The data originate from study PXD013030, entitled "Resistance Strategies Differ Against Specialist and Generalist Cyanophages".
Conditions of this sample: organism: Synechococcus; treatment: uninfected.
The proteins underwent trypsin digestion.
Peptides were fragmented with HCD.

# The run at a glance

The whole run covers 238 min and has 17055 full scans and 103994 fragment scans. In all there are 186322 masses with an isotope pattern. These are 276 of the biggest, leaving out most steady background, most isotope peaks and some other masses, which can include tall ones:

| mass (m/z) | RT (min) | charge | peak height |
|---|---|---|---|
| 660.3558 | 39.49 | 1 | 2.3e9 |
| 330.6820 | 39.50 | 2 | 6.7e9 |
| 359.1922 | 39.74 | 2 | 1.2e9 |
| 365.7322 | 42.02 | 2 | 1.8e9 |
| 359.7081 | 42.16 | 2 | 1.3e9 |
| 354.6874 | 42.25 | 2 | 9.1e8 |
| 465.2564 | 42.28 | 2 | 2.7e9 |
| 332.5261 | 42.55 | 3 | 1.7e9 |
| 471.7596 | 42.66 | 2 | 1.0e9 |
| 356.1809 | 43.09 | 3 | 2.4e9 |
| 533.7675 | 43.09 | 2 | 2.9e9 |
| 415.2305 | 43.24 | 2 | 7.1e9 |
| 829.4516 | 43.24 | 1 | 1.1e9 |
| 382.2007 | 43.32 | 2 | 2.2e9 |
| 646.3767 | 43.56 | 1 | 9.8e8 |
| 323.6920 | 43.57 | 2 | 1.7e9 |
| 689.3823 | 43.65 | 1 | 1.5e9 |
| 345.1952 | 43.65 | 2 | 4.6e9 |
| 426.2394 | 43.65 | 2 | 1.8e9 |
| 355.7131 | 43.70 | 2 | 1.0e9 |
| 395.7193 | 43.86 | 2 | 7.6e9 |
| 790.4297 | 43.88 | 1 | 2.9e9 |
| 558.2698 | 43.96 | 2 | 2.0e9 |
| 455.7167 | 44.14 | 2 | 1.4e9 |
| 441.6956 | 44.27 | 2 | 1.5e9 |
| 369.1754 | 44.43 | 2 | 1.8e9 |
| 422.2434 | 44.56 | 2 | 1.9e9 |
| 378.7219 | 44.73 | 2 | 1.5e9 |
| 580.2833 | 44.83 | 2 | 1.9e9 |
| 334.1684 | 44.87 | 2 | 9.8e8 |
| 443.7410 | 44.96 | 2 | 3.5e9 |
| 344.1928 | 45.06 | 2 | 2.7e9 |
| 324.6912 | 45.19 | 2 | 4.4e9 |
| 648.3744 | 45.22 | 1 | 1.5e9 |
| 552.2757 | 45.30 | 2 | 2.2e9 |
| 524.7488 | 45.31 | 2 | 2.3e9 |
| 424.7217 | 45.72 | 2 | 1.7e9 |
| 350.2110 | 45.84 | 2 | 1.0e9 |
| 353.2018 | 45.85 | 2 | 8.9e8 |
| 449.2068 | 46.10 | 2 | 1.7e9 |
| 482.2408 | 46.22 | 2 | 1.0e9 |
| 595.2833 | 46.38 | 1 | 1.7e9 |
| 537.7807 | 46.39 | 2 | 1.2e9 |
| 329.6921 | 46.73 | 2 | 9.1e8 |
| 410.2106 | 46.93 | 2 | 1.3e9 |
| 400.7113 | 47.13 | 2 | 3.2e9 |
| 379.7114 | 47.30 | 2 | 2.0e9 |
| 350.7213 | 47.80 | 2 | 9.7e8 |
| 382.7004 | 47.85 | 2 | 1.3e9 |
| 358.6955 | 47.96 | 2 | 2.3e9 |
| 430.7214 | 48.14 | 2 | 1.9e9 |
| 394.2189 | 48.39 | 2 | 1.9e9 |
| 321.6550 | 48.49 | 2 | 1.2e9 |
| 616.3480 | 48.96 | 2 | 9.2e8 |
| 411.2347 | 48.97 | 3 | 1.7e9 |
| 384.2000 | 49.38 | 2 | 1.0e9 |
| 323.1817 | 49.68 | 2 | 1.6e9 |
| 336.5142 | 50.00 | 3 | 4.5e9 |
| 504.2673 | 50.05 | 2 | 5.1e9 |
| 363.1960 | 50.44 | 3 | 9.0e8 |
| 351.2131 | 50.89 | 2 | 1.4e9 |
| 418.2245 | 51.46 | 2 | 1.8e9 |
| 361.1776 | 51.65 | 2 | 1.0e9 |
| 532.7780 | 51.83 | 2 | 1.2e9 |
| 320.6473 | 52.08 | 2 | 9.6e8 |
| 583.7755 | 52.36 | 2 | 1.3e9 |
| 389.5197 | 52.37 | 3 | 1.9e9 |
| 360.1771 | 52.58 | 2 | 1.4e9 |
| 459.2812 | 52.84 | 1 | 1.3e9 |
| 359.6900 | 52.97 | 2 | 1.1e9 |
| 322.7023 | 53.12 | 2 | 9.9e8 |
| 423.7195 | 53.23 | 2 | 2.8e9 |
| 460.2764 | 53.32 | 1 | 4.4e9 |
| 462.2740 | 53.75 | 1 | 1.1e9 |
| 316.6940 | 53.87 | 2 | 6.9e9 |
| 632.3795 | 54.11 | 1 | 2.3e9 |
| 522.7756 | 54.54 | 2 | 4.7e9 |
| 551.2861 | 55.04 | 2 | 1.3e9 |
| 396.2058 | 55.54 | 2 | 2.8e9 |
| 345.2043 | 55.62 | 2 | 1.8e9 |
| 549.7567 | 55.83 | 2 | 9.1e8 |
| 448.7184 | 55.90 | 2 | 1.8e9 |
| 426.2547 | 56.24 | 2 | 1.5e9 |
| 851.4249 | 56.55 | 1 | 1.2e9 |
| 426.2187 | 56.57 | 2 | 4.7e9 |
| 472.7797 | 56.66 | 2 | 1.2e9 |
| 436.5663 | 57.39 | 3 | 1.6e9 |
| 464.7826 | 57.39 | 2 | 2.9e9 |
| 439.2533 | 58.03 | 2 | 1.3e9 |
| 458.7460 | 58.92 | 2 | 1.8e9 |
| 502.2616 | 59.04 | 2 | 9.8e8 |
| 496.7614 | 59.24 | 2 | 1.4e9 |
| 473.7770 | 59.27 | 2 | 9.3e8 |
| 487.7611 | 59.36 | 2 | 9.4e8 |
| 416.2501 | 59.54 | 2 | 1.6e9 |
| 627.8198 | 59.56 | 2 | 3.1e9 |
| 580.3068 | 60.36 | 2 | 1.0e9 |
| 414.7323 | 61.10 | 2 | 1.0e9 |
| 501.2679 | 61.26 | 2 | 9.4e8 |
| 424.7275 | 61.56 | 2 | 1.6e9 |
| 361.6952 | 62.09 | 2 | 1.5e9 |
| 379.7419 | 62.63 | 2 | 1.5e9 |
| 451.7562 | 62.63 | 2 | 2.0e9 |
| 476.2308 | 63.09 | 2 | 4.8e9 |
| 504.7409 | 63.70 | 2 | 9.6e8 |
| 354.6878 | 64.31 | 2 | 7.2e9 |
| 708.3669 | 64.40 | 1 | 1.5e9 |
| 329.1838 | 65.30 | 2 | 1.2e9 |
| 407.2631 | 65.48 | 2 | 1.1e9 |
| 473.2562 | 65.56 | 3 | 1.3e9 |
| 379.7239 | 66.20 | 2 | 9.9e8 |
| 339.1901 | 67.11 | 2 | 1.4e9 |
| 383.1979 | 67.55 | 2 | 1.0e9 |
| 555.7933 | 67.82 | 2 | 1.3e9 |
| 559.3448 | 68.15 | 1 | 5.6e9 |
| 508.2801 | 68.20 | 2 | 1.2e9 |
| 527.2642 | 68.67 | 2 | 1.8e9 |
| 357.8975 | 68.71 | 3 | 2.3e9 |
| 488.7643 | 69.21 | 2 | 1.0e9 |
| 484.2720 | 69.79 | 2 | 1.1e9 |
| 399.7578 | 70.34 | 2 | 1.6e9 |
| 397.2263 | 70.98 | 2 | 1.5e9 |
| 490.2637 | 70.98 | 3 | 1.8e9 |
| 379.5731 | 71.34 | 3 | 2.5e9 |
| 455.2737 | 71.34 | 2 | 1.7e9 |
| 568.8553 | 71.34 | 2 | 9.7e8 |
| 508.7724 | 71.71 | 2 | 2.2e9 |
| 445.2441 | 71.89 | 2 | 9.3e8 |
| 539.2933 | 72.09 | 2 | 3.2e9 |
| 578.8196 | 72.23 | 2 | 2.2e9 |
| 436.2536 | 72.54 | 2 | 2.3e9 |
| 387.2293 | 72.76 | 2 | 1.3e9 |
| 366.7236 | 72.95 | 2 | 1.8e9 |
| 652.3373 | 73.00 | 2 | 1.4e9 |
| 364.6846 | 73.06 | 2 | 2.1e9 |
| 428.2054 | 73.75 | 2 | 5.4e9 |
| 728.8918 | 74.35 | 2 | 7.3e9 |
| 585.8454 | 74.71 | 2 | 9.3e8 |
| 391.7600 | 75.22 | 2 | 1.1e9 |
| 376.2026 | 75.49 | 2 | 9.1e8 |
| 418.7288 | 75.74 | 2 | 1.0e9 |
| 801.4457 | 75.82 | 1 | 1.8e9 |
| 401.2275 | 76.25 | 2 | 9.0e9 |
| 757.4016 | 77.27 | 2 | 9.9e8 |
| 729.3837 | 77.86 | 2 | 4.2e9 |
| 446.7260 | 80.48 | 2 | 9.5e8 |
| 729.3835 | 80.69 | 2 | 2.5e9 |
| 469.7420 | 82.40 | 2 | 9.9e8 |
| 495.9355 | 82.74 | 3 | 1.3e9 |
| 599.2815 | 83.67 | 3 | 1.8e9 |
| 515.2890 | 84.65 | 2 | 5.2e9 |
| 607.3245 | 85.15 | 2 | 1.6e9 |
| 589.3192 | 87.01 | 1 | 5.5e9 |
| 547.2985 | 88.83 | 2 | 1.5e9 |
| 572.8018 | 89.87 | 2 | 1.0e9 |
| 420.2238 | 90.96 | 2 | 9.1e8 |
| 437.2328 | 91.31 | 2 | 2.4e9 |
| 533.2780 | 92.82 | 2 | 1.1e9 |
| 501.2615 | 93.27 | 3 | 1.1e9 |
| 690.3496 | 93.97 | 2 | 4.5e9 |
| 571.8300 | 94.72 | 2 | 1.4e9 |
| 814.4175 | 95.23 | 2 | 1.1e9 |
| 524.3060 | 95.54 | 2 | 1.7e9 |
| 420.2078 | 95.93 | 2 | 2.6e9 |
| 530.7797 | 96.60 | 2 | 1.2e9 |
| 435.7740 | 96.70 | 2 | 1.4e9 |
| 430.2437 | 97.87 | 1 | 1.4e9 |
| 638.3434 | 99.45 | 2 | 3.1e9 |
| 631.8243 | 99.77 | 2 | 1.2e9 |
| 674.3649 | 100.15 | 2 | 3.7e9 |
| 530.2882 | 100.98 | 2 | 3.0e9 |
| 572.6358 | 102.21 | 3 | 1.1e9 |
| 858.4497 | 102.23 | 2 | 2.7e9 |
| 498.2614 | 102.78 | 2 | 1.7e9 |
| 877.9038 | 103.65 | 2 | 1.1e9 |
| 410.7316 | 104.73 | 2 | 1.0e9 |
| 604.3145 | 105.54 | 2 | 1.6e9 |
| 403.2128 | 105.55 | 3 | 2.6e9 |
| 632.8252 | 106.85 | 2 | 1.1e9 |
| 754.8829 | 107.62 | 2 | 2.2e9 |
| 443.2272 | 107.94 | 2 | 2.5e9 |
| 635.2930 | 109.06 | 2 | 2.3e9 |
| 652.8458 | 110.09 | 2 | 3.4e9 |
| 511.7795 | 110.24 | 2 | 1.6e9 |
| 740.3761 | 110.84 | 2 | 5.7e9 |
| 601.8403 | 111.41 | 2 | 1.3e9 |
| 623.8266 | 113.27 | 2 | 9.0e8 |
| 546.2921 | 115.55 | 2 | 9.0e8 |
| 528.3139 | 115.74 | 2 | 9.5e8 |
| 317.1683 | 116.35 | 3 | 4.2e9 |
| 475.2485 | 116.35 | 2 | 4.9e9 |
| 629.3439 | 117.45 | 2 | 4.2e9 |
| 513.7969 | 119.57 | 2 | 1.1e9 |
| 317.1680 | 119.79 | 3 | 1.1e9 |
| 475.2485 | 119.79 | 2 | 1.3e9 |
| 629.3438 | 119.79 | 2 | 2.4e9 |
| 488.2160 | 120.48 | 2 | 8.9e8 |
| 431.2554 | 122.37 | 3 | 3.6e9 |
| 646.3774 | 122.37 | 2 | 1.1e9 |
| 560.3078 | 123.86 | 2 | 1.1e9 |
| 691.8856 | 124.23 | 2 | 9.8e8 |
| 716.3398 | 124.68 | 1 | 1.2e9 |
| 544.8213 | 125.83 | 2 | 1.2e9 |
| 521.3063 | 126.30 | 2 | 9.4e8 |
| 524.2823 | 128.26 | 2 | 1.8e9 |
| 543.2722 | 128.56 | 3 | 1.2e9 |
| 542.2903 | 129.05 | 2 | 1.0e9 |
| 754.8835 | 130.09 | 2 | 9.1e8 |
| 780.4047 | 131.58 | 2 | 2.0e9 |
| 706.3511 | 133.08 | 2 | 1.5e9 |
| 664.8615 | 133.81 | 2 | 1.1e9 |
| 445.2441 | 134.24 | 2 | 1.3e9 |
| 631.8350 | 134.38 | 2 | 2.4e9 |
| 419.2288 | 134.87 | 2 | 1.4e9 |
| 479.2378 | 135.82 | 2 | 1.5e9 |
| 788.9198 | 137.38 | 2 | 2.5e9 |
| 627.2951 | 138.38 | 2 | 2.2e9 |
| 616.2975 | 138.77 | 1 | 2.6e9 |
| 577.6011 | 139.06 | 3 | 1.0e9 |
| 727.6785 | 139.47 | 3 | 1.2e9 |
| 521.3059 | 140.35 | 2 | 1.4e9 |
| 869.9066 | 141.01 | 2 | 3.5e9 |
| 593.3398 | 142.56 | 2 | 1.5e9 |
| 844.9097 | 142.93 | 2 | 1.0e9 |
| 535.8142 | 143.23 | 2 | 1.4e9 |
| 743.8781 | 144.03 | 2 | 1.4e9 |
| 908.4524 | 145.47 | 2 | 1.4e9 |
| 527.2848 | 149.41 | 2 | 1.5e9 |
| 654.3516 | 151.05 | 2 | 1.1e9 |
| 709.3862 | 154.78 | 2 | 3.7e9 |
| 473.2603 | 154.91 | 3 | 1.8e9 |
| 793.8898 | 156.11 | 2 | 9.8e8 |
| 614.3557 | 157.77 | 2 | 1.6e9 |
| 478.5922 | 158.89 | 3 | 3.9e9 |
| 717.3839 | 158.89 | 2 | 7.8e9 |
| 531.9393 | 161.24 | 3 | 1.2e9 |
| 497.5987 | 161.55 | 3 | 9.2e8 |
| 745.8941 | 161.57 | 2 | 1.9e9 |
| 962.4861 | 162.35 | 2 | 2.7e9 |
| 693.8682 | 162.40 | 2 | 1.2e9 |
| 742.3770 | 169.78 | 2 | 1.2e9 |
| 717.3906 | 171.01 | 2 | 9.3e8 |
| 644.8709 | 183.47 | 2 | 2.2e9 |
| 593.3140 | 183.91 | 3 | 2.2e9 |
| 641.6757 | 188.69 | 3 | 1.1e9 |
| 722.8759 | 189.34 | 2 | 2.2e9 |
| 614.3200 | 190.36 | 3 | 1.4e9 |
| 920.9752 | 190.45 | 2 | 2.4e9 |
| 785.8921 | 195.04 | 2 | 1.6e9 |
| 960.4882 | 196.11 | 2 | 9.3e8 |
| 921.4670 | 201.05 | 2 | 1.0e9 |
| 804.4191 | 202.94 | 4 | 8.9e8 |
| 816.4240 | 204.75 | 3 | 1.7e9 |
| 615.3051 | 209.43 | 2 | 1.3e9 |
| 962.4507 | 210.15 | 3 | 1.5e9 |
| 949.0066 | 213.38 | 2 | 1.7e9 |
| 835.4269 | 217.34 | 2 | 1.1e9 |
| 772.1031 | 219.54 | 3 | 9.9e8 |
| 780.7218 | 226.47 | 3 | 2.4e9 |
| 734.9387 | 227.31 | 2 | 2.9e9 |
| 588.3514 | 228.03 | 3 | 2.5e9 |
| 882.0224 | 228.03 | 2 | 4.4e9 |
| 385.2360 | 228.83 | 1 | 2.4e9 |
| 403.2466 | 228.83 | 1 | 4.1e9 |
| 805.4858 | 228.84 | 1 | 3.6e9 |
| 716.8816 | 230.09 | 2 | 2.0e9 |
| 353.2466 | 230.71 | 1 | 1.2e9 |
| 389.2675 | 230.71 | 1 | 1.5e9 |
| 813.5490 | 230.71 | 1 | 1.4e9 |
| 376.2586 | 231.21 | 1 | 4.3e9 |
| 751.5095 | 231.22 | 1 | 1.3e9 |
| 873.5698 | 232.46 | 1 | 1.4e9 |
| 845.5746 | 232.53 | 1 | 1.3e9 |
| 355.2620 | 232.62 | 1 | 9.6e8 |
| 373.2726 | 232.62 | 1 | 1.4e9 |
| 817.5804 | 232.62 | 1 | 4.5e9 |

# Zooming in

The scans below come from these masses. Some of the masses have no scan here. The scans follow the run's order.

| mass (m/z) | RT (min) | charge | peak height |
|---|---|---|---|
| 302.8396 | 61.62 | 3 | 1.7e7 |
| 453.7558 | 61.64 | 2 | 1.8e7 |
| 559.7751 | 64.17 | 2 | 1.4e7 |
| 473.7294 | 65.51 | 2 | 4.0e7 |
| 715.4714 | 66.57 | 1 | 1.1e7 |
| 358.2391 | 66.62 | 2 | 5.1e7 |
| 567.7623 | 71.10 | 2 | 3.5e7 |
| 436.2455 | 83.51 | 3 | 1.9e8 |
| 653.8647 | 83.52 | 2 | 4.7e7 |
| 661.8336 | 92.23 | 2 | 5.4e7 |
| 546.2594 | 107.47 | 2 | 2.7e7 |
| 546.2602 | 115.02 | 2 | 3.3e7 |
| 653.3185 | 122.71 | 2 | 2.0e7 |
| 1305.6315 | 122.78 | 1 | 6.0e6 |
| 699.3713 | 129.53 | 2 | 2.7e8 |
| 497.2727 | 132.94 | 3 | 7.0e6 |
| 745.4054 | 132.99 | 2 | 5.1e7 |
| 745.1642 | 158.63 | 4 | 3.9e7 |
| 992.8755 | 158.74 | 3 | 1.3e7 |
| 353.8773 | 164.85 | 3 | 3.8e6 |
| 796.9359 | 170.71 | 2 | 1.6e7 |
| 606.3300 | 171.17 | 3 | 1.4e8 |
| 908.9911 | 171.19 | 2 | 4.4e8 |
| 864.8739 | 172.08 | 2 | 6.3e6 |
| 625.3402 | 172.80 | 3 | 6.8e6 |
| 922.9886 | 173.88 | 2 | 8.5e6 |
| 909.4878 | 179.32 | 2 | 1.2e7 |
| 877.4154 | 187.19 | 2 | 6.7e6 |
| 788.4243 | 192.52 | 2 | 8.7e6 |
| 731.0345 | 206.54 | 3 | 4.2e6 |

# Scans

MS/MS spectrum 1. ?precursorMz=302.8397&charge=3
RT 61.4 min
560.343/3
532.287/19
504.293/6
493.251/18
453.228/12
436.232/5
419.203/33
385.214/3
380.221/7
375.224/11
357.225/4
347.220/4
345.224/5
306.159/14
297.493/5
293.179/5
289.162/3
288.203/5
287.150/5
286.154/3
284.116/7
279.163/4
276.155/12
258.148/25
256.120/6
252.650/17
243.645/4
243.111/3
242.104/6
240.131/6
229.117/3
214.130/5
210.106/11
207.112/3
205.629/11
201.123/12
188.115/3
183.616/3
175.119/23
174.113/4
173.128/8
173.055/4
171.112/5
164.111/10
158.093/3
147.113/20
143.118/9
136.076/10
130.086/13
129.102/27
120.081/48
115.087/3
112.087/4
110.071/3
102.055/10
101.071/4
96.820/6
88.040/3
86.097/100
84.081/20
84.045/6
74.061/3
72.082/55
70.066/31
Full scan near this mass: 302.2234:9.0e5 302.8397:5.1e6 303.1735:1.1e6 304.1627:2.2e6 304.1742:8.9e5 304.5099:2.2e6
Putative peptide: FRDLVEK
Reliability: 0.99
Matched peaks:
y1: 147.113
y1++: 74.061
y2: 276.155
y3: 375.224
y3++: 188.115
y6++: 380.221
b3: 419.203
b3++: 210.106
b4: 532.287
y1-H2O: 129.102
y1-NH3: 130.086
y2-H2O: 258.148
b2-NH3: 287.150
a4: 504.293
internal DL-CO: 201.123
internal DL: 229.117
V immonium: 72.082
E-H2O immonium: 84.045
K-NH3 immonium: 84.081
L/I immonium: 86.097
D immonium: 88.040
E immonium: 102.055
R-NH3 immonium: 112.087
F immonium: 120.081

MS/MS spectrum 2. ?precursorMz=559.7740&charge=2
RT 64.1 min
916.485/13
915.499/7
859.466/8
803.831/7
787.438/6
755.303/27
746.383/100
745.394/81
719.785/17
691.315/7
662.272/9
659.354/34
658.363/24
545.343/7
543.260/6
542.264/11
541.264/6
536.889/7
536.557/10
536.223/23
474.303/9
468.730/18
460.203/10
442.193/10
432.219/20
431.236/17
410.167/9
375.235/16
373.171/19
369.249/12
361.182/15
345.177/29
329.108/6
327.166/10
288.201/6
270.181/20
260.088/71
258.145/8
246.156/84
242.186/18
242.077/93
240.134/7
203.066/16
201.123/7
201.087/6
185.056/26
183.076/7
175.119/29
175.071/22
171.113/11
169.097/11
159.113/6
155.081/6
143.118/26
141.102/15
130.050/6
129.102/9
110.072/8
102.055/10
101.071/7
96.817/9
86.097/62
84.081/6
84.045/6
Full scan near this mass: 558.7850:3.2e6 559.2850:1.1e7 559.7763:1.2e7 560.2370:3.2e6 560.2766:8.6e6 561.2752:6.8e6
Putative peptide: DSGLSVQAN[+0.9840]AR
Reliability: 0.99
Matched peaks:
y1: 175.119
y2: 246.156
y3: 361.182
y4: 432.219
y6: 659.354
y7: 746.383
y8: 859.466
y9: 916.485
b2: 203.066
b3: 260.088
b4: 373.171
b5: 460.203
b2-H2O: 185.056
b3-H2O: 242.077
b5-H2O: 442.193
b6-H2O: 541.264
a2: 175.071
a4: 345.177
internal GL-CO: 143.118
internal GL: 171.113
internal LS: 201.123
internal SGL-H2O: 240.134
internal SGL: 258.145
Q-NH3 immonium: 84.045
L/I immonium: 86.097
Q immonium: 101.071

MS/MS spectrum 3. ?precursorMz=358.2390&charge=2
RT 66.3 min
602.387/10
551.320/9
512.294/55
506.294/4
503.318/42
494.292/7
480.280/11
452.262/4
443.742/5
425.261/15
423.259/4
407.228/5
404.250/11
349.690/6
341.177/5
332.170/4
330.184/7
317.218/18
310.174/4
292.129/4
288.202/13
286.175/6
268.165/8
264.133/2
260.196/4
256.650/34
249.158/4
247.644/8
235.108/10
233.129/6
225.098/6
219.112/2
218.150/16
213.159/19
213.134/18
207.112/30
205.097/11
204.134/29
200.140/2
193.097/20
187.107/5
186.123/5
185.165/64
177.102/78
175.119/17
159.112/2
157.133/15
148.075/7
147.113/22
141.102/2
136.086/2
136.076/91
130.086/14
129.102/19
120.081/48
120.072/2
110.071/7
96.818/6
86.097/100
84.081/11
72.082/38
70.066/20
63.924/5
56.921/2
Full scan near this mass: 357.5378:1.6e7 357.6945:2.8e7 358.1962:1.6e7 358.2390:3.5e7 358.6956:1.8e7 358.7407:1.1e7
Putative peptide: LVVSVAK
Reliability: 0.99
Matched peaks:
y1: 147.113
y2: 218.150
y3: 317.218
y4: 404.250
y5: 503.318
y6: 602.387
b2: 213.159
y1-H2O: 129.102
y1-NH3: 130.086
y2-H2O: 200.140
a2: 185.165
internal VVS-H2O: 268.165
internal VVS: 286.175
V immonium: 72.082
K-NH3 immonium: 84.081
L/I immonium: 86.097

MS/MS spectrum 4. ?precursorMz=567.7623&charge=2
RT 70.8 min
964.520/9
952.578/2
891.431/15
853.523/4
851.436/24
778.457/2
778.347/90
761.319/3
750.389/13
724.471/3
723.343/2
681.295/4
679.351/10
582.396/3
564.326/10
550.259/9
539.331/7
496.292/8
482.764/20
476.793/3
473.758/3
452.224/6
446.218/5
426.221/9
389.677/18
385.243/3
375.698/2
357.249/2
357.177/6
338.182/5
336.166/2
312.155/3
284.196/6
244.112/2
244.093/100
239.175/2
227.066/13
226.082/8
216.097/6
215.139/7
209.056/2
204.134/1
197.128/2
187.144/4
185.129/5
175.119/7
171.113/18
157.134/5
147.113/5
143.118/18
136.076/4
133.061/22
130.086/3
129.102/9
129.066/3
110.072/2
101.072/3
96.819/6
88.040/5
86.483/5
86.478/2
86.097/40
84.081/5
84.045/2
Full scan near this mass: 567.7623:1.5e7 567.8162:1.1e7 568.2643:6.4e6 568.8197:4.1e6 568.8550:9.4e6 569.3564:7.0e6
Putative peptide: DQLPNDNYR
Reliability: 0.99
Matched peaks:
y1: 175.119
y2: 338.182
y3: 452.224
y5: 681.295
y6: 778.347
y6++: 389.677
y7: 891.431
y7++: 446.218
b2: 244.093
b3: 357.177
y6-NH3: 761.319
b2-H2O: 226.082
b2-NH3: 227.066
b5-H2O: 550.259
a1: 88.040
a2: 216.097
Q-NH3 immonium: 84.045
L/I immonium: 86.097
Q immonium: 101.072
Y immonium: 136.076
Probably mixed in: AVITADGGFRK, 2+, precursor 567.82. Ions: y1 147.113, b2 171.113, b3 284.196, b4 385.243, y5 564.326, y6 679.351, y7 750.389, y8 851.436, y9 964.520

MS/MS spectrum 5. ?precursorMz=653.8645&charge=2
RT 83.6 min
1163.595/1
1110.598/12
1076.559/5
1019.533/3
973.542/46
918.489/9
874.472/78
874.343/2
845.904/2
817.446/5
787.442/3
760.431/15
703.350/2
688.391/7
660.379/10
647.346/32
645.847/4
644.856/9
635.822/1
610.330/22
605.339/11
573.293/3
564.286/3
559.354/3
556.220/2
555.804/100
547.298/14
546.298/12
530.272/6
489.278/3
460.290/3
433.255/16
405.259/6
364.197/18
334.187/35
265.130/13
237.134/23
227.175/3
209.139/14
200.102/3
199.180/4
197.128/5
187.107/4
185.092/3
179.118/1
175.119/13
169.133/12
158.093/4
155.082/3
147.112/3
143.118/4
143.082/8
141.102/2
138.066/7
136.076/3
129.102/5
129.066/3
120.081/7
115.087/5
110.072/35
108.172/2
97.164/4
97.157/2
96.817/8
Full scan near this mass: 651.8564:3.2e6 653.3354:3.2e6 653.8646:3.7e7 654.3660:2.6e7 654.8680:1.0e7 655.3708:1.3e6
Putative peptide: PVHVNITGGGVTR
Reliability: 0.99
Matched peaks:
y1: 175.119
y5: 489.278
y6: 546.298
y7: 647.346
y8: 760.431
y9: 874.472
y10: 973.542
y11: 1110.598
y11++: 555.804
y12++: 605.339
b2: 197.128
b3: 334.187
b4: 433.255
b5: 547.298
b6: 660.379
y1-NH3: 158.093
b2-H2O: 179.118
b5-NH3: 530.272
a2: 169.133
a4: 405.259
precursor-H2O++: 644.856
internal VH-CO: 209.139
internal VH: 237.134
H immonium: 110.072

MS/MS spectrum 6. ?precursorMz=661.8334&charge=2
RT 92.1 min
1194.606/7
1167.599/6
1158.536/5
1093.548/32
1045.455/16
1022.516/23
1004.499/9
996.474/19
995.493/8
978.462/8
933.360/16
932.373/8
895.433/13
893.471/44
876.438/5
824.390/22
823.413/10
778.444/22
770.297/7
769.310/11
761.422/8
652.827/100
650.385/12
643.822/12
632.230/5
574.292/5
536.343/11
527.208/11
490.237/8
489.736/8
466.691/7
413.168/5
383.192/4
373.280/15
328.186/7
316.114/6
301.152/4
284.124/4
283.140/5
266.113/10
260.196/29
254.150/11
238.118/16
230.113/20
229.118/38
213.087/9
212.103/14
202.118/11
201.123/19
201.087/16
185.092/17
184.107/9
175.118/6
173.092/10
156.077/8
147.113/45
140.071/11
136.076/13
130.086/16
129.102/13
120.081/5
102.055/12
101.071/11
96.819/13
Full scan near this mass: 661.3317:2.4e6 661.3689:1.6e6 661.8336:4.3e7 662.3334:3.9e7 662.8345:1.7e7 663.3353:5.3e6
Putative peptide: QTAEDQNYLIK
Reliability: 0.99
Matched peaks:
y1: 147.113
y2: 260.196
y3: 373.280
y4: 536.343
y5: 650.385
y6: 778.444
y7: 893.471
y8: 1022.516
y9: 1093.548
y10: 1194.606
b2: 230.113
b3: 301.152
y1-H2O: 129.102
y1-NH3: 130.086
y6-NH3: 761.422
y7-NH3: 876.438
y8-H2O: 1004.499
b2-H2O: 212.103
b2-NH3: 213.087
b3-H2O: 283.140
b3-NH3: 284.124
b4-NH3: 413.168
b5-H2O: 527.208
b7-H2O: 769.310
b7-NH3: 770.297
b8-H2O: 932.373
b8-NH3: 933.360
b9-H2O: 1045.455
b10-H2O: 1158.536
a1: 101.071
a2: 202.118
precursor-H2O++: 652.827
internal TA: 173.092
internal AE: 201.087
internal AED: 316.114
E immonium: 102.055
Y immonium: 136.076

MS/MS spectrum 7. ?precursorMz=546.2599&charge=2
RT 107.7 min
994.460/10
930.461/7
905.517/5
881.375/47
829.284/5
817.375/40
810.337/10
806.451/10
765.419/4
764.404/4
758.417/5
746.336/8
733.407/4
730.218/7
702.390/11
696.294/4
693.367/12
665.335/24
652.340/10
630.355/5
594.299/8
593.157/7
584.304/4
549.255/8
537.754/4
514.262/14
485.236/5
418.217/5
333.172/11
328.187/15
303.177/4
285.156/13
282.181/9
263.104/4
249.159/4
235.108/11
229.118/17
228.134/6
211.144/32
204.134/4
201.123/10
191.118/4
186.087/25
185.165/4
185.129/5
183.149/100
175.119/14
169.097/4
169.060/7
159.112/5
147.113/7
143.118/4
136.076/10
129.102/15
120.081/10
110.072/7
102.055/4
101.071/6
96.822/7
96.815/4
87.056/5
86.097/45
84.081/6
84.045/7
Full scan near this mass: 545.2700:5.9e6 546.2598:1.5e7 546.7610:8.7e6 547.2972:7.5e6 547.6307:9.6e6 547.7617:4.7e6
Putative peptide: PIANM[+15.9949]MGWR
Reliability: 0.90
Competing matches: PIANMM[+15.9949]GWR - 0.05
Too few site-determining ions to place the modification firmly.
Matched peaks (top candidate):
y1: 175.119
y3: 418.217
y4: 549.255
y5: 696.294
y6: 810.337
y7: 881.375
y8: 994.460
b2: 211.144
b3: 282.181
y6-CH4SO: 746.336
y7-CH4SO: 817.375
y8-CH4SO: 930.461
a2: 183.149
precursor-CH4SO++: 514.262
L/I immonium: 86.097
N immonium: 87.056

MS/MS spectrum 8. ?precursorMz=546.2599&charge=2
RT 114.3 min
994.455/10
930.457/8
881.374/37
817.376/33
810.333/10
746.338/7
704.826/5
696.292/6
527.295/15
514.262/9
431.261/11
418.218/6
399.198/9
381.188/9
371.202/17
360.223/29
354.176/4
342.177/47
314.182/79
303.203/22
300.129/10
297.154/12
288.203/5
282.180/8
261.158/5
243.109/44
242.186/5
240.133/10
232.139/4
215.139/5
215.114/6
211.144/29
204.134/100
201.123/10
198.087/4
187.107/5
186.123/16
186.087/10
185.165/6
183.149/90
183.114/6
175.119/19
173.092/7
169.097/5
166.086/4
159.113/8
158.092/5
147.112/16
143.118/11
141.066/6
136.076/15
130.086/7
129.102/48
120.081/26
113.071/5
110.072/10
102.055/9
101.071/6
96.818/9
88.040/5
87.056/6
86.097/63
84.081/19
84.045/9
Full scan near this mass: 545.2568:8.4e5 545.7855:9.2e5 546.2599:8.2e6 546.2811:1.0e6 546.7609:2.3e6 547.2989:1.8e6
The same precursor as scan 7, but 7 min later. A modification may sit on another residue here, which would move the fragments between the two sites. Shared peaks include that scan's b2, b3, y1, y3, y5, y6, y7 and y8.
Putative peptide: PIANMM[+15.9949]GWR
Reliability: 0.50
Competing matches: PIANM[+15.9949]MGWR - 0.45
Too few site-determining ions to place the modification firmly.
Matched peaks (top candidate):
y1: 175.119
y3: 418.218
y5: 696.292
y6: 810.333
y7: 881.374
y8: 994.455
b2: 211.144
b3: 282.180
y1-NH3: 158.092
y6-CH4SO: 746.338
y7-CH4SO: 817.376
y8-CH4SO: 930.457
a2: 183.149
precursor-CH4SO++: 514.262
L/I immonium: 86.097
N immonium: 87.056

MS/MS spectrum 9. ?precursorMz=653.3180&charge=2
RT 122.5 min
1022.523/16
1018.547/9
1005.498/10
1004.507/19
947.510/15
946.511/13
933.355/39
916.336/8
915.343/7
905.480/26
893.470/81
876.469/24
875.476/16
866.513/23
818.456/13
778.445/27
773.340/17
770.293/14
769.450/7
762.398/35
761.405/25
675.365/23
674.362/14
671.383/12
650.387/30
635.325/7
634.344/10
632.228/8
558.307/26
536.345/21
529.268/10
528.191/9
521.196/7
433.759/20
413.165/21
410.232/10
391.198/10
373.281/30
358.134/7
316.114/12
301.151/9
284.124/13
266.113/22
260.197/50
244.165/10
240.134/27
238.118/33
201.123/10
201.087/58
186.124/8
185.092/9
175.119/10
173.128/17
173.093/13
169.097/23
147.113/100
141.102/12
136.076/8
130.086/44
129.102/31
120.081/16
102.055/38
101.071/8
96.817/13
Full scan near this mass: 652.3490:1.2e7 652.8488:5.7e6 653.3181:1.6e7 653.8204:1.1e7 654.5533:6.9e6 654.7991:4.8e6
Against scan 6, this peptide measures about 17.03 Da lighter. Recurring here: scan 6's y1, y2, y3, y4, y5, y6, y7 and y8. Shifted by that mass: scan 6's b3 to 284.124.
Putative peptide: [-17.0265]-QTAEDQNYLIK
Reliability: 0.99
Matched peaks:
y1: 147.113
y2: 260.197
y3: 373.281
y4: 536.345
y5: 650.387
y6: 778.445
y7: 893.470
y8: 1022.523
b3: 284.124
b4: 413.165
b5: 528.191
b7: 770.293
b8: 933.355
y1-H2O: 129.102
y1-NH3: 130.086
y8-H2O: 1004.507
y8-NH3: 1005.498
b3-H2O: 266.113
b8-H2O: 915.343
b8-NH3: 916.336
a2: 185.092
internal TA: 173.093
internal AE: 201.087
internal AED: 316.114
internal DQN: 358.134
internal NYL: 391.198
internal DQNY: 521.196
Q immonium: 101.071
E immonium: 102.055
Y immonium: 136.076

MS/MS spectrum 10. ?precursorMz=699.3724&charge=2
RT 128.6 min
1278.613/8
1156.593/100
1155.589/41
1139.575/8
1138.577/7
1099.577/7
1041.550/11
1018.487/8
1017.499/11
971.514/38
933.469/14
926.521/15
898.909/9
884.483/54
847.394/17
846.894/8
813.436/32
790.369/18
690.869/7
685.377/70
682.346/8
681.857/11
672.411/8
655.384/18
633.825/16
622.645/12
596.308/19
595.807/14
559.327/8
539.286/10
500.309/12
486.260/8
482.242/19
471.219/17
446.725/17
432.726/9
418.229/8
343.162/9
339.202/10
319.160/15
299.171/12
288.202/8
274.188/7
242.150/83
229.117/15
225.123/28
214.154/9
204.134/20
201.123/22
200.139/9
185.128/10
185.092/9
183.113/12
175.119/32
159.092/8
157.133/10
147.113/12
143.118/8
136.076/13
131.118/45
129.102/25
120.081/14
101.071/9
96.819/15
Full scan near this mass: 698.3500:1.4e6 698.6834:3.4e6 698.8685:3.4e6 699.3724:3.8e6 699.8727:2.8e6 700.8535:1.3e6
Putative peptide: LQGQSPDLAEALR
Reliability: 0.99
Matched peaks:
y1: 175.119
y2: 288.202
y8: 884.483
y9: 971.514
y9++: 486.260
y10: 1099.577
y11: 1156.593
b2: 242.150
b3: 299.171
y11-H2O: 1138.577
y11-NH3: 1139.575
y12-H2O++: 633.825
b2-NH3: 225.123
a2: 214.154
Q immonium: 101.071
Probably mixed in: LQNDIQPWQVR, 2+, precursor 698.87. Ions: y2 274.188, b4 471.219, y5 685.377, y6 813.436, y7 926.521, y8 1041.550, y9 1155.589

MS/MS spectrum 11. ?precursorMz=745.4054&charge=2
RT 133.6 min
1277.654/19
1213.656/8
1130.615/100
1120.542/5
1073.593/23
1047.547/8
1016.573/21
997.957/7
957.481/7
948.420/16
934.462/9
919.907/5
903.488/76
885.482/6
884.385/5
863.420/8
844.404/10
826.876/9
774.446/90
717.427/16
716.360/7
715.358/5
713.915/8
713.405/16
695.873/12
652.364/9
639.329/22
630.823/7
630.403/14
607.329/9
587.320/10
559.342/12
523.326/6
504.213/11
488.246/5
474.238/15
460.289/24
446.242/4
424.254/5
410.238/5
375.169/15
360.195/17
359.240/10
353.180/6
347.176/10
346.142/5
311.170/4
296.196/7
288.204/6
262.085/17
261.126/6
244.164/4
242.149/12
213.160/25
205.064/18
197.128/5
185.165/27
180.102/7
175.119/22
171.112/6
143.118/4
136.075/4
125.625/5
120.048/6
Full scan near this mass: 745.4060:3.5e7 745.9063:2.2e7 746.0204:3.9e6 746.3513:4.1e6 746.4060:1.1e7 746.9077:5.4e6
Putative peptide: VLM[+15.9949]GGLEGSAVTAIR
Reliability: 0.99
Matched peaks:
y1: 175.119
y2: 288.204
y3: 359.240
y4: 460.289
y7: 717.427
y8: 774.446
y9: 903.488
y10: 1016.573
y11: 1073.593
y12: 1130.615
y13: 1277.654
y13++: 639.329
y14++: 695.873
b2: 213.160
b3: 360.195
b5: 474.238
b6: 587.320
b7: 716.360
y9-H2O: 885.482
y13-CH4SO: 1213.656
y13-CH4SO++: 607.329
b3-CH4SO: 296.196
b5-CH4SO: 410.238
b6-CH4SO: 523.326
b7-CH4SO: 652.364
a2: 185.165
a5: 446.242
precursor-CH4SO++: 713.405
internal GL-CO: 143.118
internal GL: 171.112
internal M[+15.9949]G: 205.064
internal LM[+15.9949]: 261.126
internal M[+15.9949]GG: 262.085
internal LM[+15.9949]GG: 375.169

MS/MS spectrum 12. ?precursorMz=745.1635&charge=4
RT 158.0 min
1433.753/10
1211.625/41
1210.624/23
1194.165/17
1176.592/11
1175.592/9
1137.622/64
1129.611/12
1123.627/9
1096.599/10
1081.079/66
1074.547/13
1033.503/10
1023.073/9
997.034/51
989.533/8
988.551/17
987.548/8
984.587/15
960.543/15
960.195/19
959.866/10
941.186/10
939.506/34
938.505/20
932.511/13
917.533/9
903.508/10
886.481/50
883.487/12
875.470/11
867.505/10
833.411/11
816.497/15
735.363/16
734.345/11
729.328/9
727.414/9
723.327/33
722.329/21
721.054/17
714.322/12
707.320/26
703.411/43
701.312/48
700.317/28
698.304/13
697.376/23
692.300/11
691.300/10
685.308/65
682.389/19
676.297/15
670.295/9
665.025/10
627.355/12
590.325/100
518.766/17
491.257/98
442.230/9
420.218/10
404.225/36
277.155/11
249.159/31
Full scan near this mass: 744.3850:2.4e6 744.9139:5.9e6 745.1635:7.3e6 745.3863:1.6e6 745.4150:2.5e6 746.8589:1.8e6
Putative peptide: VGDGLVAAHIIARPHQEVEPALIVSGATR with an M+1 precursor
Reliability: 0.90
Matched peaks:
y4: 404.225
y5: 491.257
y6: 590.325
y7: 703.411
y8: 816.497
y10: 984.587
y28+++: 959.866
b5: 442.230
b18++: 932.511
b19++: 997.034
b19+++: 665.025
b20+++: 697.376
b21++: 1081.079
b21+++: 721.054
b22++: 1137.622
b23++: 1194.165
y11-NH3: 1096.599
y28+++ isotope: 960.195

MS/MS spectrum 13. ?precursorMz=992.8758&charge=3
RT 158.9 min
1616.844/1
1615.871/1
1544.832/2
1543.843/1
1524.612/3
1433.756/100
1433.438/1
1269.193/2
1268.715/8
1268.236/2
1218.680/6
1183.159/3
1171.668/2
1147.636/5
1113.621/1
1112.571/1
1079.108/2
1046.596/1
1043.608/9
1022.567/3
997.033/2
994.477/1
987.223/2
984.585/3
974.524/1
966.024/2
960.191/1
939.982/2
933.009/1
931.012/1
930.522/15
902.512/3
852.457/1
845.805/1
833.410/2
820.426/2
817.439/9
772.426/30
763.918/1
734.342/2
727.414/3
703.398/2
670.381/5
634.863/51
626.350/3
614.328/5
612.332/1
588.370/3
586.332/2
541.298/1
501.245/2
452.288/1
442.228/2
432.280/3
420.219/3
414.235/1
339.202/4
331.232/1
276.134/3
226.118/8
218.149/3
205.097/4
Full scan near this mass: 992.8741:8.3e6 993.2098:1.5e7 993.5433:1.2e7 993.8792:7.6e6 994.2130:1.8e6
Putative peptide: VGDGLVAAHIIARPHQEVEPALIVSGATR
Reliability: 0.90
Matched peaks:
y7: 703.398
y10: 984.585
y11: 1113.621
y16++: 852.457
y18++: 966.024
y19++: 1022.567
y20++: 1079.108
y21++: 1147.636
y22++: 1183.159
y23++: 1218.680
y26+++: 902.512
b5: 442.228
b6: 541.298
b7: 612.332
b9: 820.426
b11: 1046.596
b19++: 997.033
a5: 414.235

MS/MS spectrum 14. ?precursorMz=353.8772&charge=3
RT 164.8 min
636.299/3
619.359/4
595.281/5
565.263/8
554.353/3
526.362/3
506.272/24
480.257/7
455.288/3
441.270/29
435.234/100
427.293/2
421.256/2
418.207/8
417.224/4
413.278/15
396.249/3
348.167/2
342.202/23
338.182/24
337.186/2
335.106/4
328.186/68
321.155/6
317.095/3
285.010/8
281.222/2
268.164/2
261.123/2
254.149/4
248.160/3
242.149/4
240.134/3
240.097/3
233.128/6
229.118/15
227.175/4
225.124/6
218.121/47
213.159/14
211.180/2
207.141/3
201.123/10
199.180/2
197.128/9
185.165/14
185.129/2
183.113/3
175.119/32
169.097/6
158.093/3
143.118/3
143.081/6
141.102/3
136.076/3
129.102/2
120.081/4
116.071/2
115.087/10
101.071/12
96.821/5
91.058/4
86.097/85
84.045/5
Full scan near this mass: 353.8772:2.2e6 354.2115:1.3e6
Putative peptide: VIDLLAPYR
Reliability: 0.99
Matched peaks:
y1: 175.119
y2: 338.182
y3: 435.234
y3++: 218.121
y4: 506.272
y5: 619.359
b2: 213.159
b3: 328.186
b4: 441.270
b5: 554.353
y1-NH3: 158.093
y2-NH3: 321.155
y3-H2O: 417.224
y3-NH3: 418.207
a2: 185.165
a4: 413.278
a5: 526.362
internal AP-CO: 141.102
internal AP: 169.097
internal LA: 185.129
internal LL-CO: 199.180
internal ID-CO: 201.123
internal LL: 227.175
internal ID: 229.118
internal PY-CO: 233.128
internal PY: 261.123
internal IDL: 342.202
internal IDLL: 455.288
L/I immonium: 86.097
Y immonium: 136.076

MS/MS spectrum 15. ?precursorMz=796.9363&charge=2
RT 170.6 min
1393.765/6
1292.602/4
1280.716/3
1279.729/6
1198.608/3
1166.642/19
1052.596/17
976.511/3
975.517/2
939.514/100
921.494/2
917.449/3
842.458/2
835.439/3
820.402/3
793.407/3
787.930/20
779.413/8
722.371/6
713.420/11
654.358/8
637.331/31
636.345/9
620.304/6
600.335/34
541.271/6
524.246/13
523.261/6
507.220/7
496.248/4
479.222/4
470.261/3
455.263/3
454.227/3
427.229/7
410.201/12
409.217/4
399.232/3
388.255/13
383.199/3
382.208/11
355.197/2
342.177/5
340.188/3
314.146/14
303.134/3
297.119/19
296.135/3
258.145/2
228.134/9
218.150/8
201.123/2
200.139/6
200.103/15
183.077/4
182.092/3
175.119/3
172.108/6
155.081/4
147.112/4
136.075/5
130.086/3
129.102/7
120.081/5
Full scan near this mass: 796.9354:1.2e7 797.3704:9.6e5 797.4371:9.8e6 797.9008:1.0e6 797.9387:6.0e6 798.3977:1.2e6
Putative peptide: QANLNLPELPDGIAK
Reliability: 0.99
Matched peaks:
y1: 147.112
y2: 218.150
y4: 388.255
y6: 600.335
y7: 713.420
y8: 842.458
y9: 939.514
y9++: 470.261
y10: 1052.596
y11: 1166.642
y12: 1279.729
y13: 1393.765
b2: 200.103
b3: 314.146
b4: 427.229
b5: 541.271
b6: 654.358
y1-H2O: 129.102
y1-NH3: 130.086
y2-H2O: 200.139
y2-NH3: 201.123
y9-H2O: 921.494
b2-H2O: 182.092
b2-NH3: 183.077
b3-H2O: 296.135
b3-NH3: 297.119
b4-H2O: 409.217
b4-NH3: 410.201
b5-H2O: 523.261
b5-NH3: 524.246
b6-H2O: 636.345
b6-NH3: 637.331
b9-H2O: 975.517
b9-NH3: 976.511
a2: 172.108
a4: 399.232
precursor-H2O++: 787.930
internal NL: 228.134
internal LPE: 340.188
internal NLN: 342.177
internal NLPE: 454.227
internal NLNL: 455.263

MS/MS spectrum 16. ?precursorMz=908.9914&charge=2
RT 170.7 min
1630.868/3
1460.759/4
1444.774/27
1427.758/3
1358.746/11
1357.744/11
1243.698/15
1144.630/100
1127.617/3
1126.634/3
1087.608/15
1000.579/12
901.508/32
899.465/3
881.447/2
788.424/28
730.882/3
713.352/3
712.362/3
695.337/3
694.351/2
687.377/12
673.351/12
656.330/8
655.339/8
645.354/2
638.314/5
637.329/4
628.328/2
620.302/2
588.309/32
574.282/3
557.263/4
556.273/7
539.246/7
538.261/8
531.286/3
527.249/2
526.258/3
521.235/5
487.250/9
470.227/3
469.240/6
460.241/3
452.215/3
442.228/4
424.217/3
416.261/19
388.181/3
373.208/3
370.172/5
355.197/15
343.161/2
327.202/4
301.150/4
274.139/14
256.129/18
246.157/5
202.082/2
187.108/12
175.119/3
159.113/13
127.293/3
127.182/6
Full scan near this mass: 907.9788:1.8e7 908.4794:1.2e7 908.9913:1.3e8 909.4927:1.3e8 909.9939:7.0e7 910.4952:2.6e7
Putative peptide: SVSVSNVGSVLTVGDGIAR
Reliability: 0.99
Matched peaks:
y1: 175.119
y2: 246.157
y4: 416.261
y5: 531.286
y6: 588.309
y7: 687.377
y8: 788.424
y9: 901.508
y10: 1000.579
y11: 1087.608
y12: 1144.630
y13: 1243.698
y14: 1357.744
y15: 1444.774
y17: 1630.868
b2: 187.108
b3: 274.139
b4: 373.208
b5: 460.241
b6: 574.282
b7: 673.351
y15-NH3: 1427.758
b3-H2O: 256.129
b4-H2O: 355.197
b5-H2O: 442.228
b6-H2O: 556.273
b7-H2O: 655.339
b7-NH3: 656.330
b8-H2O: 712.362
b8-NH3: 713.352
a2: 159.113
a7: 645.354
internal SN: 202.082
internal VSN: 301.150
internal GDGI: 343.161
internal SVSN: 388.181
y14 isotope: 1358.746

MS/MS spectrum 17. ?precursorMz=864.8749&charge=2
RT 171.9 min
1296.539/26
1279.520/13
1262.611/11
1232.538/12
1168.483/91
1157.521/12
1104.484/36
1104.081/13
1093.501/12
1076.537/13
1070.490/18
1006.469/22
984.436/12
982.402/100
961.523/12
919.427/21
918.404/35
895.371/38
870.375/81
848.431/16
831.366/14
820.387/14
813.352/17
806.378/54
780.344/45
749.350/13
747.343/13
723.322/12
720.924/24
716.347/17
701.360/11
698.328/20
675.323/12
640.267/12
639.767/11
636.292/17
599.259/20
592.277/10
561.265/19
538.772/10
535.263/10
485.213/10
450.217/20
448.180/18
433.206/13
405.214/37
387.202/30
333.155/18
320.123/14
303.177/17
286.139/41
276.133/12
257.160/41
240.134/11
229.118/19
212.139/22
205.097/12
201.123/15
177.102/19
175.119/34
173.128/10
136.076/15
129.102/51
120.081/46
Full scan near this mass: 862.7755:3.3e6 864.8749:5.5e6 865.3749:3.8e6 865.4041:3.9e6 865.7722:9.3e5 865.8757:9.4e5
Putative peptide: LDGFQWSDGSWM[+15.9949]QR
Reliability: 0.99
Matched peaks:
y1: 175.119
y2: 303.177
y4: 636.292
y5: 723.322
y6: 780.344
y7: 895.371
y8: 982.402
y9: 1168.483
y10: 1296.539
b2: 229.118
b3: 286.139
b4: 433.206
b5: 561.265
b6: 747.343
y6-CH4SO: 716.347
y8-CH4SO: 918.404
y9-CH4SO: 1104.484
y10-CH4SO: 1232.538
y10-H2O++: 639.767
a2: 201.123
a4: 405.214
internal GF-CO: 177.102
internal GF: 205.097
internal FQ: 276.133
internal DGF: 320.123
internal GFQ: 333.155
internal DGFQ: 448.180
F immonium: 120.081
y10-H2O++ isotope: 640.267

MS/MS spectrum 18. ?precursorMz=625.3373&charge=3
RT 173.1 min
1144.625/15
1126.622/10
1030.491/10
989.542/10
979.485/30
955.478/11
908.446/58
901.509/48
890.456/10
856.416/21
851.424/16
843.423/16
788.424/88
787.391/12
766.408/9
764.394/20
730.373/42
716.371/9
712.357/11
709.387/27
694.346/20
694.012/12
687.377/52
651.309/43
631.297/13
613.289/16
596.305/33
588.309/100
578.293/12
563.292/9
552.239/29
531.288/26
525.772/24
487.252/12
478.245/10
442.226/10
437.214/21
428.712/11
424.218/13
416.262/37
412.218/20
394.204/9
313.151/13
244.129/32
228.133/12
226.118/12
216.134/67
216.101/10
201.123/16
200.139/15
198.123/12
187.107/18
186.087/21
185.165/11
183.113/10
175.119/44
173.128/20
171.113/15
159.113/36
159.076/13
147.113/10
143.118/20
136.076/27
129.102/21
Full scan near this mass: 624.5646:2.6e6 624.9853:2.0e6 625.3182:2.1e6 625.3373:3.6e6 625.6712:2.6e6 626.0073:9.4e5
Relative to scan 16, this peptide measures about 57.02 Da heavier. Recurring here: scan 16's y1, y4, y5, y6, y7, y8, y9 and y12. Shifted by that mass: that scan's b2 to 244.129, b6 to 631.297, b7 to 730.373.
Putative peptide: [+57.0215]-SVSVSNVGSVLTVGDGIAR
Reliability: 0.55
Matched peaks:
y1: 175.119
y4: 416.262
y5: 531.288
y6: 588.309
y7: 687.377
y8: 788.424
y9: 901.509
y12: 1144.625
b2: 244.129
b6: 631.297
b7: 730.373
b8: 787.391
y12-H2O: 1126.622
b2-H2O: 226.118
b3-H2O: 313.151
b4-H2O: 412.218
b6-H2O: 613.289
b7-H2O: 712.357
b9-H2O: 856.416
b10-H2O: 955.478
a2: 216.134
internal GI-CO: 143.118
internal VS-CO: 159.113
internal GI: 171.113
internal TV-CO: 173.128
internal TV-H2O: 183.113
internal VS: 187.107
internal TV: 201.123

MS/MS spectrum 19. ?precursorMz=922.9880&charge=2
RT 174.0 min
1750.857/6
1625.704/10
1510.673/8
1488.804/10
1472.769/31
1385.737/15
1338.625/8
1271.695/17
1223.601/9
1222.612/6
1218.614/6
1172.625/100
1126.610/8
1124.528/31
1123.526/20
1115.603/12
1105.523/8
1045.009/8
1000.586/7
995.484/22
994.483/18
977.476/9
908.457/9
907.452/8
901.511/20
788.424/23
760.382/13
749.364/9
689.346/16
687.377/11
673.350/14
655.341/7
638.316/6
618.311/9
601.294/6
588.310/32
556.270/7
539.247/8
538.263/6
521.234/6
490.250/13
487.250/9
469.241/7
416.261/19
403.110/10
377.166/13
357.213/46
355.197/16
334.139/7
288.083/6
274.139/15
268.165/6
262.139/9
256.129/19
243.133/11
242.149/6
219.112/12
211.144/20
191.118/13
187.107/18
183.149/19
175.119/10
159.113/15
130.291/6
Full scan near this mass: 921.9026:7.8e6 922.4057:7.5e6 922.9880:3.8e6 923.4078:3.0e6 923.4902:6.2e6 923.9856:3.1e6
Relative to scan 16, this peptide measures about 27.99 Da heavier. Recurring here: scan 16's b7, y1, y4, y6, y7, y8, y9 and y10. Moved by the same mass: that scan's y11 to 1115.603, y12 to 1172.625, y13 to 1271.695, y14 to 1385.737, y15 to 1472.769.
Putative peptide: SVSVSNVGS[+27.9949]VLTVGDGIAR
Reliability: 0.90
Matched peaks:
y1: 175.119
y4: 416.261
y6: 588.310
y7: 687.377
y8: 788.424
y9: 901.511
y10: 1000.586
y11: 1115.603
y12: 1172.625
y13: 1271.695
y14: 1385.737
y15: 1472.769
b2: 187.107
b3: 274.139
b7: 673.350
b3-H2O: 256.129
b4-H2O: 355.197
b6-H2O: 556.270
b7-H2O: 655.341
a2: 159.113
internal GIA: 242.149

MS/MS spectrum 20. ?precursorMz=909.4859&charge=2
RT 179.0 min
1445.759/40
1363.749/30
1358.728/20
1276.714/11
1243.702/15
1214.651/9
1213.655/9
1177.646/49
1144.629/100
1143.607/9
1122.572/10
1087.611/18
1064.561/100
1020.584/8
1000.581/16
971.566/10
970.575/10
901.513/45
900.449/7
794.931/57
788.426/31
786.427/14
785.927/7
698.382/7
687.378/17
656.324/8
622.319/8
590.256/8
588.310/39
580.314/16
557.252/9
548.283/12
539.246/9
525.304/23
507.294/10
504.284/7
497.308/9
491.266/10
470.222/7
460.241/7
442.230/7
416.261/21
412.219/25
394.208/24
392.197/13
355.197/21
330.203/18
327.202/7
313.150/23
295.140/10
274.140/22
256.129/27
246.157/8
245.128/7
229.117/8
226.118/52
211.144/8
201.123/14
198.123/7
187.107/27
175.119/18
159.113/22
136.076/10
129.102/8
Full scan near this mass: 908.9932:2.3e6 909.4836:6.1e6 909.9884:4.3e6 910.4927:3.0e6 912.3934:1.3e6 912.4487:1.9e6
Relative to scan 16, this peptide measures about 0.99 Da heavier. Recurring here: that scan's y6, y7, y8, y9, y10, y11, y12 and y13. Moved by the same mass: scan 16's y14 to 1358.728, y15 to 1445.759.
Putative peptide: SVSVSN[+0.9840]VGSVLTVGDGIAR
Reliability: 0.99
Matched peaks:
y1: 175.119
y2: 246.157
y4: 416.261
y6: 588.310
y7: 687.378
y8: 788.426
y9: 901.513
y10: 1000.581
y11: 1087.611
y12: 1144.629
y13: 1243.702
y14: 1358.728
y15: 1445.759
b2: 187.107
b3: 274.140
b5: 460.241
b3-H2O: 256.129
b4-H2O: 355.197
b5-H2O: 442.230
b6-H2O: 557.252
b7-H2O: 656.324
a2: 159.113
internal TV: 201.123

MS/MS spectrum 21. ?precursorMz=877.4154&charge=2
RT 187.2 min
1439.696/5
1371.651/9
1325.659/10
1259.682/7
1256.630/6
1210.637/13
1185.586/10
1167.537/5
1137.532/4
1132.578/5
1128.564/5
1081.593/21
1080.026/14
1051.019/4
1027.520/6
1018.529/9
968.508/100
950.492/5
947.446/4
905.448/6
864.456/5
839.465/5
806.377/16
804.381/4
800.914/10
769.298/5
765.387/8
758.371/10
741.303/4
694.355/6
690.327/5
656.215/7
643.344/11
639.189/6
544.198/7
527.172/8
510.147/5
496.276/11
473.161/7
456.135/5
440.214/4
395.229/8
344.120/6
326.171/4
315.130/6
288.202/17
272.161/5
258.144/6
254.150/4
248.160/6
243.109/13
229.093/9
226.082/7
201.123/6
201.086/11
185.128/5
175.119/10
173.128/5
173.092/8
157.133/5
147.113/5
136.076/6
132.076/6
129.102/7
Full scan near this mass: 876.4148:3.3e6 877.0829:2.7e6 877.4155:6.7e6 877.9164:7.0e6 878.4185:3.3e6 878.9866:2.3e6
Putative peptide: AENNDELPLDFTFTK
Reliability: 0.99
Matched peaks:
y1: 147.113
y2: 248.160
y3: 395.229
y4: 496.276
y5: 643.344
y6: 758.371
y8: 968.508
y9: 1081.593
y10: 1210.637
y11: 1325.659
y12: 1439.696
b2: 201.086
b3: 315.130
b5: 544.198
y1-H2O: 129.102
y8-H2O: 950.492
b5-NH3: 527.172
b6-NH3: 656.215
b7-NH3: 769.298
a2: 173.092
internal NN: 229.093
internal PLD: 326.171
internal NND: 344.120
internal ENND: 473.161

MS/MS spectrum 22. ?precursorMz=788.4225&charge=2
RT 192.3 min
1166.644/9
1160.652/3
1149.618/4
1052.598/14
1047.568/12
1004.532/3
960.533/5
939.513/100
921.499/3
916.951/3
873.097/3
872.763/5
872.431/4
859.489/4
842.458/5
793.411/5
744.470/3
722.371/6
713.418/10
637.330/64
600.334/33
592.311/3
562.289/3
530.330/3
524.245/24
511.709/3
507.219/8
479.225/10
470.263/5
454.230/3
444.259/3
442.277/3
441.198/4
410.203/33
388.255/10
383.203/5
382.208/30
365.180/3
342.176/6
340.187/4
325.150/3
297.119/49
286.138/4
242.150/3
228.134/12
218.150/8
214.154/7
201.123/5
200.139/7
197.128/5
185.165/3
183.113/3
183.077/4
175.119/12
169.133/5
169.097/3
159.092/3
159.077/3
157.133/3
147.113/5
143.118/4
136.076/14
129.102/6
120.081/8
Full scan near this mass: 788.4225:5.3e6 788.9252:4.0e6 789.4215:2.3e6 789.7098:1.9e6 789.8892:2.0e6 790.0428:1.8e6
Compared with scan 15, this peptide measures about 17.03 Da lighter. The peaks in common include scan 15's y4, y6, y7, y8, y9, y9++, y10 and y11. Moved by the same mass: that scan's b2 to 183.077, b3 to 297.119, b4 to 410.203, b5 to 524.245, b6 to 637.330.
Putative peptide: [-17.0265]-QANLNLPELPDGIAK
Reliability: 0.99
Matched peaks:
y1: 147.113
y2: 218.150
y4: 388.255
y6: 600.334
y7: 713.418
y8: 842.458
y9: 939.513
y9++: 470.263
y10: 1052.598
y11: 1166.644
b2: 183.077
b3: 297.119
b4: 410.203
b5: 524.245
b6: 637.330
y1-H2O: 129.102
y2-H2O: 200.139
y2-NH3: 201.123
y9-H2O: 921.499
y11-NH3: 1149.618
b5-NH3: 507.219
a4: 382.208
internal NL: 228.134
internal GIA: 242.150
internal DGI: 286.138
internal LPE: 340.187
internal NLN: 342.176
internal NLPE: 454.230

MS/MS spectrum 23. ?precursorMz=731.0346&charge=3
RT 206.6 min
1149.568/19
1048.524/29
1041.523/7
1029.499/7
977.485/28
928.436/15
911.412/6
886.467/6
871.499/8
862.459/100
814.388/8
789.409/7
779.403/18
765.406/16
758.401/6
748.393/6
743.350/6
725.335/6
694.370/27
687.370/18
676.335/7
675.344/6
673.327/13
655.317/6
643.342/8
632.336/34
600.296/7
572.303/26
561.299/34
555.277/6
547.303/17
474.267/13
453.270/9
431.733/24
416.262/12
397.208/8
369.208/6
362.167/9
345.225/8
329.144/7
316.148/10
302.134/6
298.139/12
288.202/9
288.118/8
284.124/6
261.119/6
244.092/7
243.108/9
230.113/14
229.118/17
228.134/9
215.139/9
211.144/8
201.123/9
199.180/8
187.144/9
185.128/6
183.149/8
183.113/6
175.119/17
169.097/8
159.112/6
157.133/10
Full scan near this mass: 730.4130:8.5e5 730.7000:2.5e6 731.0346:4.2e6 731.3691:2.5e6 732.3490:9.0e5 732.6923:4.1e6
Putative peptide: IDSVGGDVANLTADPAFMAGLR with an M+1 precursor
Reliability: 0.99
Matched peaks:
y1: 175.119
y2: 288.202
y3: 345.225
y4: 416.262
y5: 547.303
y6: 694.370
y7: 765.406
y8: 862.459
y8++: 431.733
y9: 977.485
y10: 1048.524
y11: 1149.568
b2: 229.118
b3: 316.148
b8: 743.350
b9: 814.388
b10: 928.436
b11: 1041.523
b3-H2O: 298.139
b4-H2O: 397.208
b10-NH3: 911.412
a2: 201.123
internal PA: 169.097
internal LT-CO: 187.144
internal LT: 215.139
internal NL: 228.134
internal ADP: 284.124
internal TAD: 288.118
internal DSV: 302.134
internal VGGD: 329.144

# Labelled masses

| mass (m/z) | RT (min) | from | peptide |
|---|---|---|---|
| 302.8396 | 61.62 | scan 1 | FRDLVEK |
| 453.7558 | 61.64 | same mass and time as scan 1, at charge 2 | FRDLVEK |
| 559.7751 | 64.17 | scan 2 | DSGLSVQAN[+0.9840]AR |
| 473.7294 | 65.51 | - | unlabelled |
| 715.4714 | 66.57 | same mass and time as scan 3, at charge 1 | LVVSVAK |
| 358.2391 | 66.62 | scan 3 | LVVSVAK |
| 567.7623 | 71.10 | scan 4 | DQLPNDNYR |
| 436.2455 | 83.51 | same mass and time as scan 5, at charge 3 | PVHVNITGGGVTR |
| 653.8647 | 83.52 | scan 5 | PVHVNITGGGVTR |
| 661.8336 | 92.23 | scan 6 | QTAEDQNYLIK |
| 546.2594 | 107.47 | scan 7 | PIANM[+15.9949]MGWR (site uncertain) |
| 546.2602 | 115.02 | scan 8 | PIANMM[+15.9949]GWR (site uncertain) |
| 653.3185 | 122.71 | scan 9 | [-17.0265]-QTAEDQNYLIK |
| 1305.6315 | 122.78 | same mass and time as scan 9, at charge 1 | [-17.0265]-QTAEDQNYLIK |
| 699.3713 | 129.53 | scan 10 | LQGQSPDLAEALR |
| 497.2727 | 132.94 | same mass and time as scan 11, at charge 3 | VLM[+15.9949]GGLEGSAVTAIR |
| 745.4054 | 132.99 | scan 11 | VLM[+15.9949]GGLEGSAVTAIR |
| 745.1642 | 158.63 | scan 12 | VGDGLVAAHIIARPHQEVEPALIVSGATR with an M+1 precursor |
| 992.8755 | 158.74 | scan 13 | VGDGLVAAHIIARPHQEVEPALIVSGATR |
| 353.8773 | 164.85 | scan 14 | VIDLLAPYR |
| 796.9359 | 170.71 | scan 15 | QANLNLPELPDGIAK |
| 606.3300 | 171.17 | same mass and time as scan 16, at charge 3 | SVSVSNVGSVLTVGDGIAR |
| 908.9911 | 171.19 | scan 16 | SVSVSNVGSVLTVGDGIAR |
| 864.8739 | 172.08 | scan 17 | LDGFQWSDGSWM[+15.9949]QR |
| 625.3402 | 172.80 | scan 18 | [+57.0215]-SVSVSNVGSVLTVGDGIAR (uncertain) |
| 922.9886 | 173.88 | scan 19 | SVSVSNVGS[+27.9949]VLTVGDGIAR |
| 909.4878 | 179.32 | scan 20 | SVSVSN[+0.9840]VGSVLTVGDGIAR |
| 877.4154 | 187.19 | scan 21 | AENNDELPLDFTFTK |
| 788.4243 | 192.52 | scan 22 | [-17.0265]-QANLNLPELPDGIAK |
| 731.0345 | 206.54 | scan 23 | IDSVGGDVANLTADPAFMAGLR with an M+1 precursor |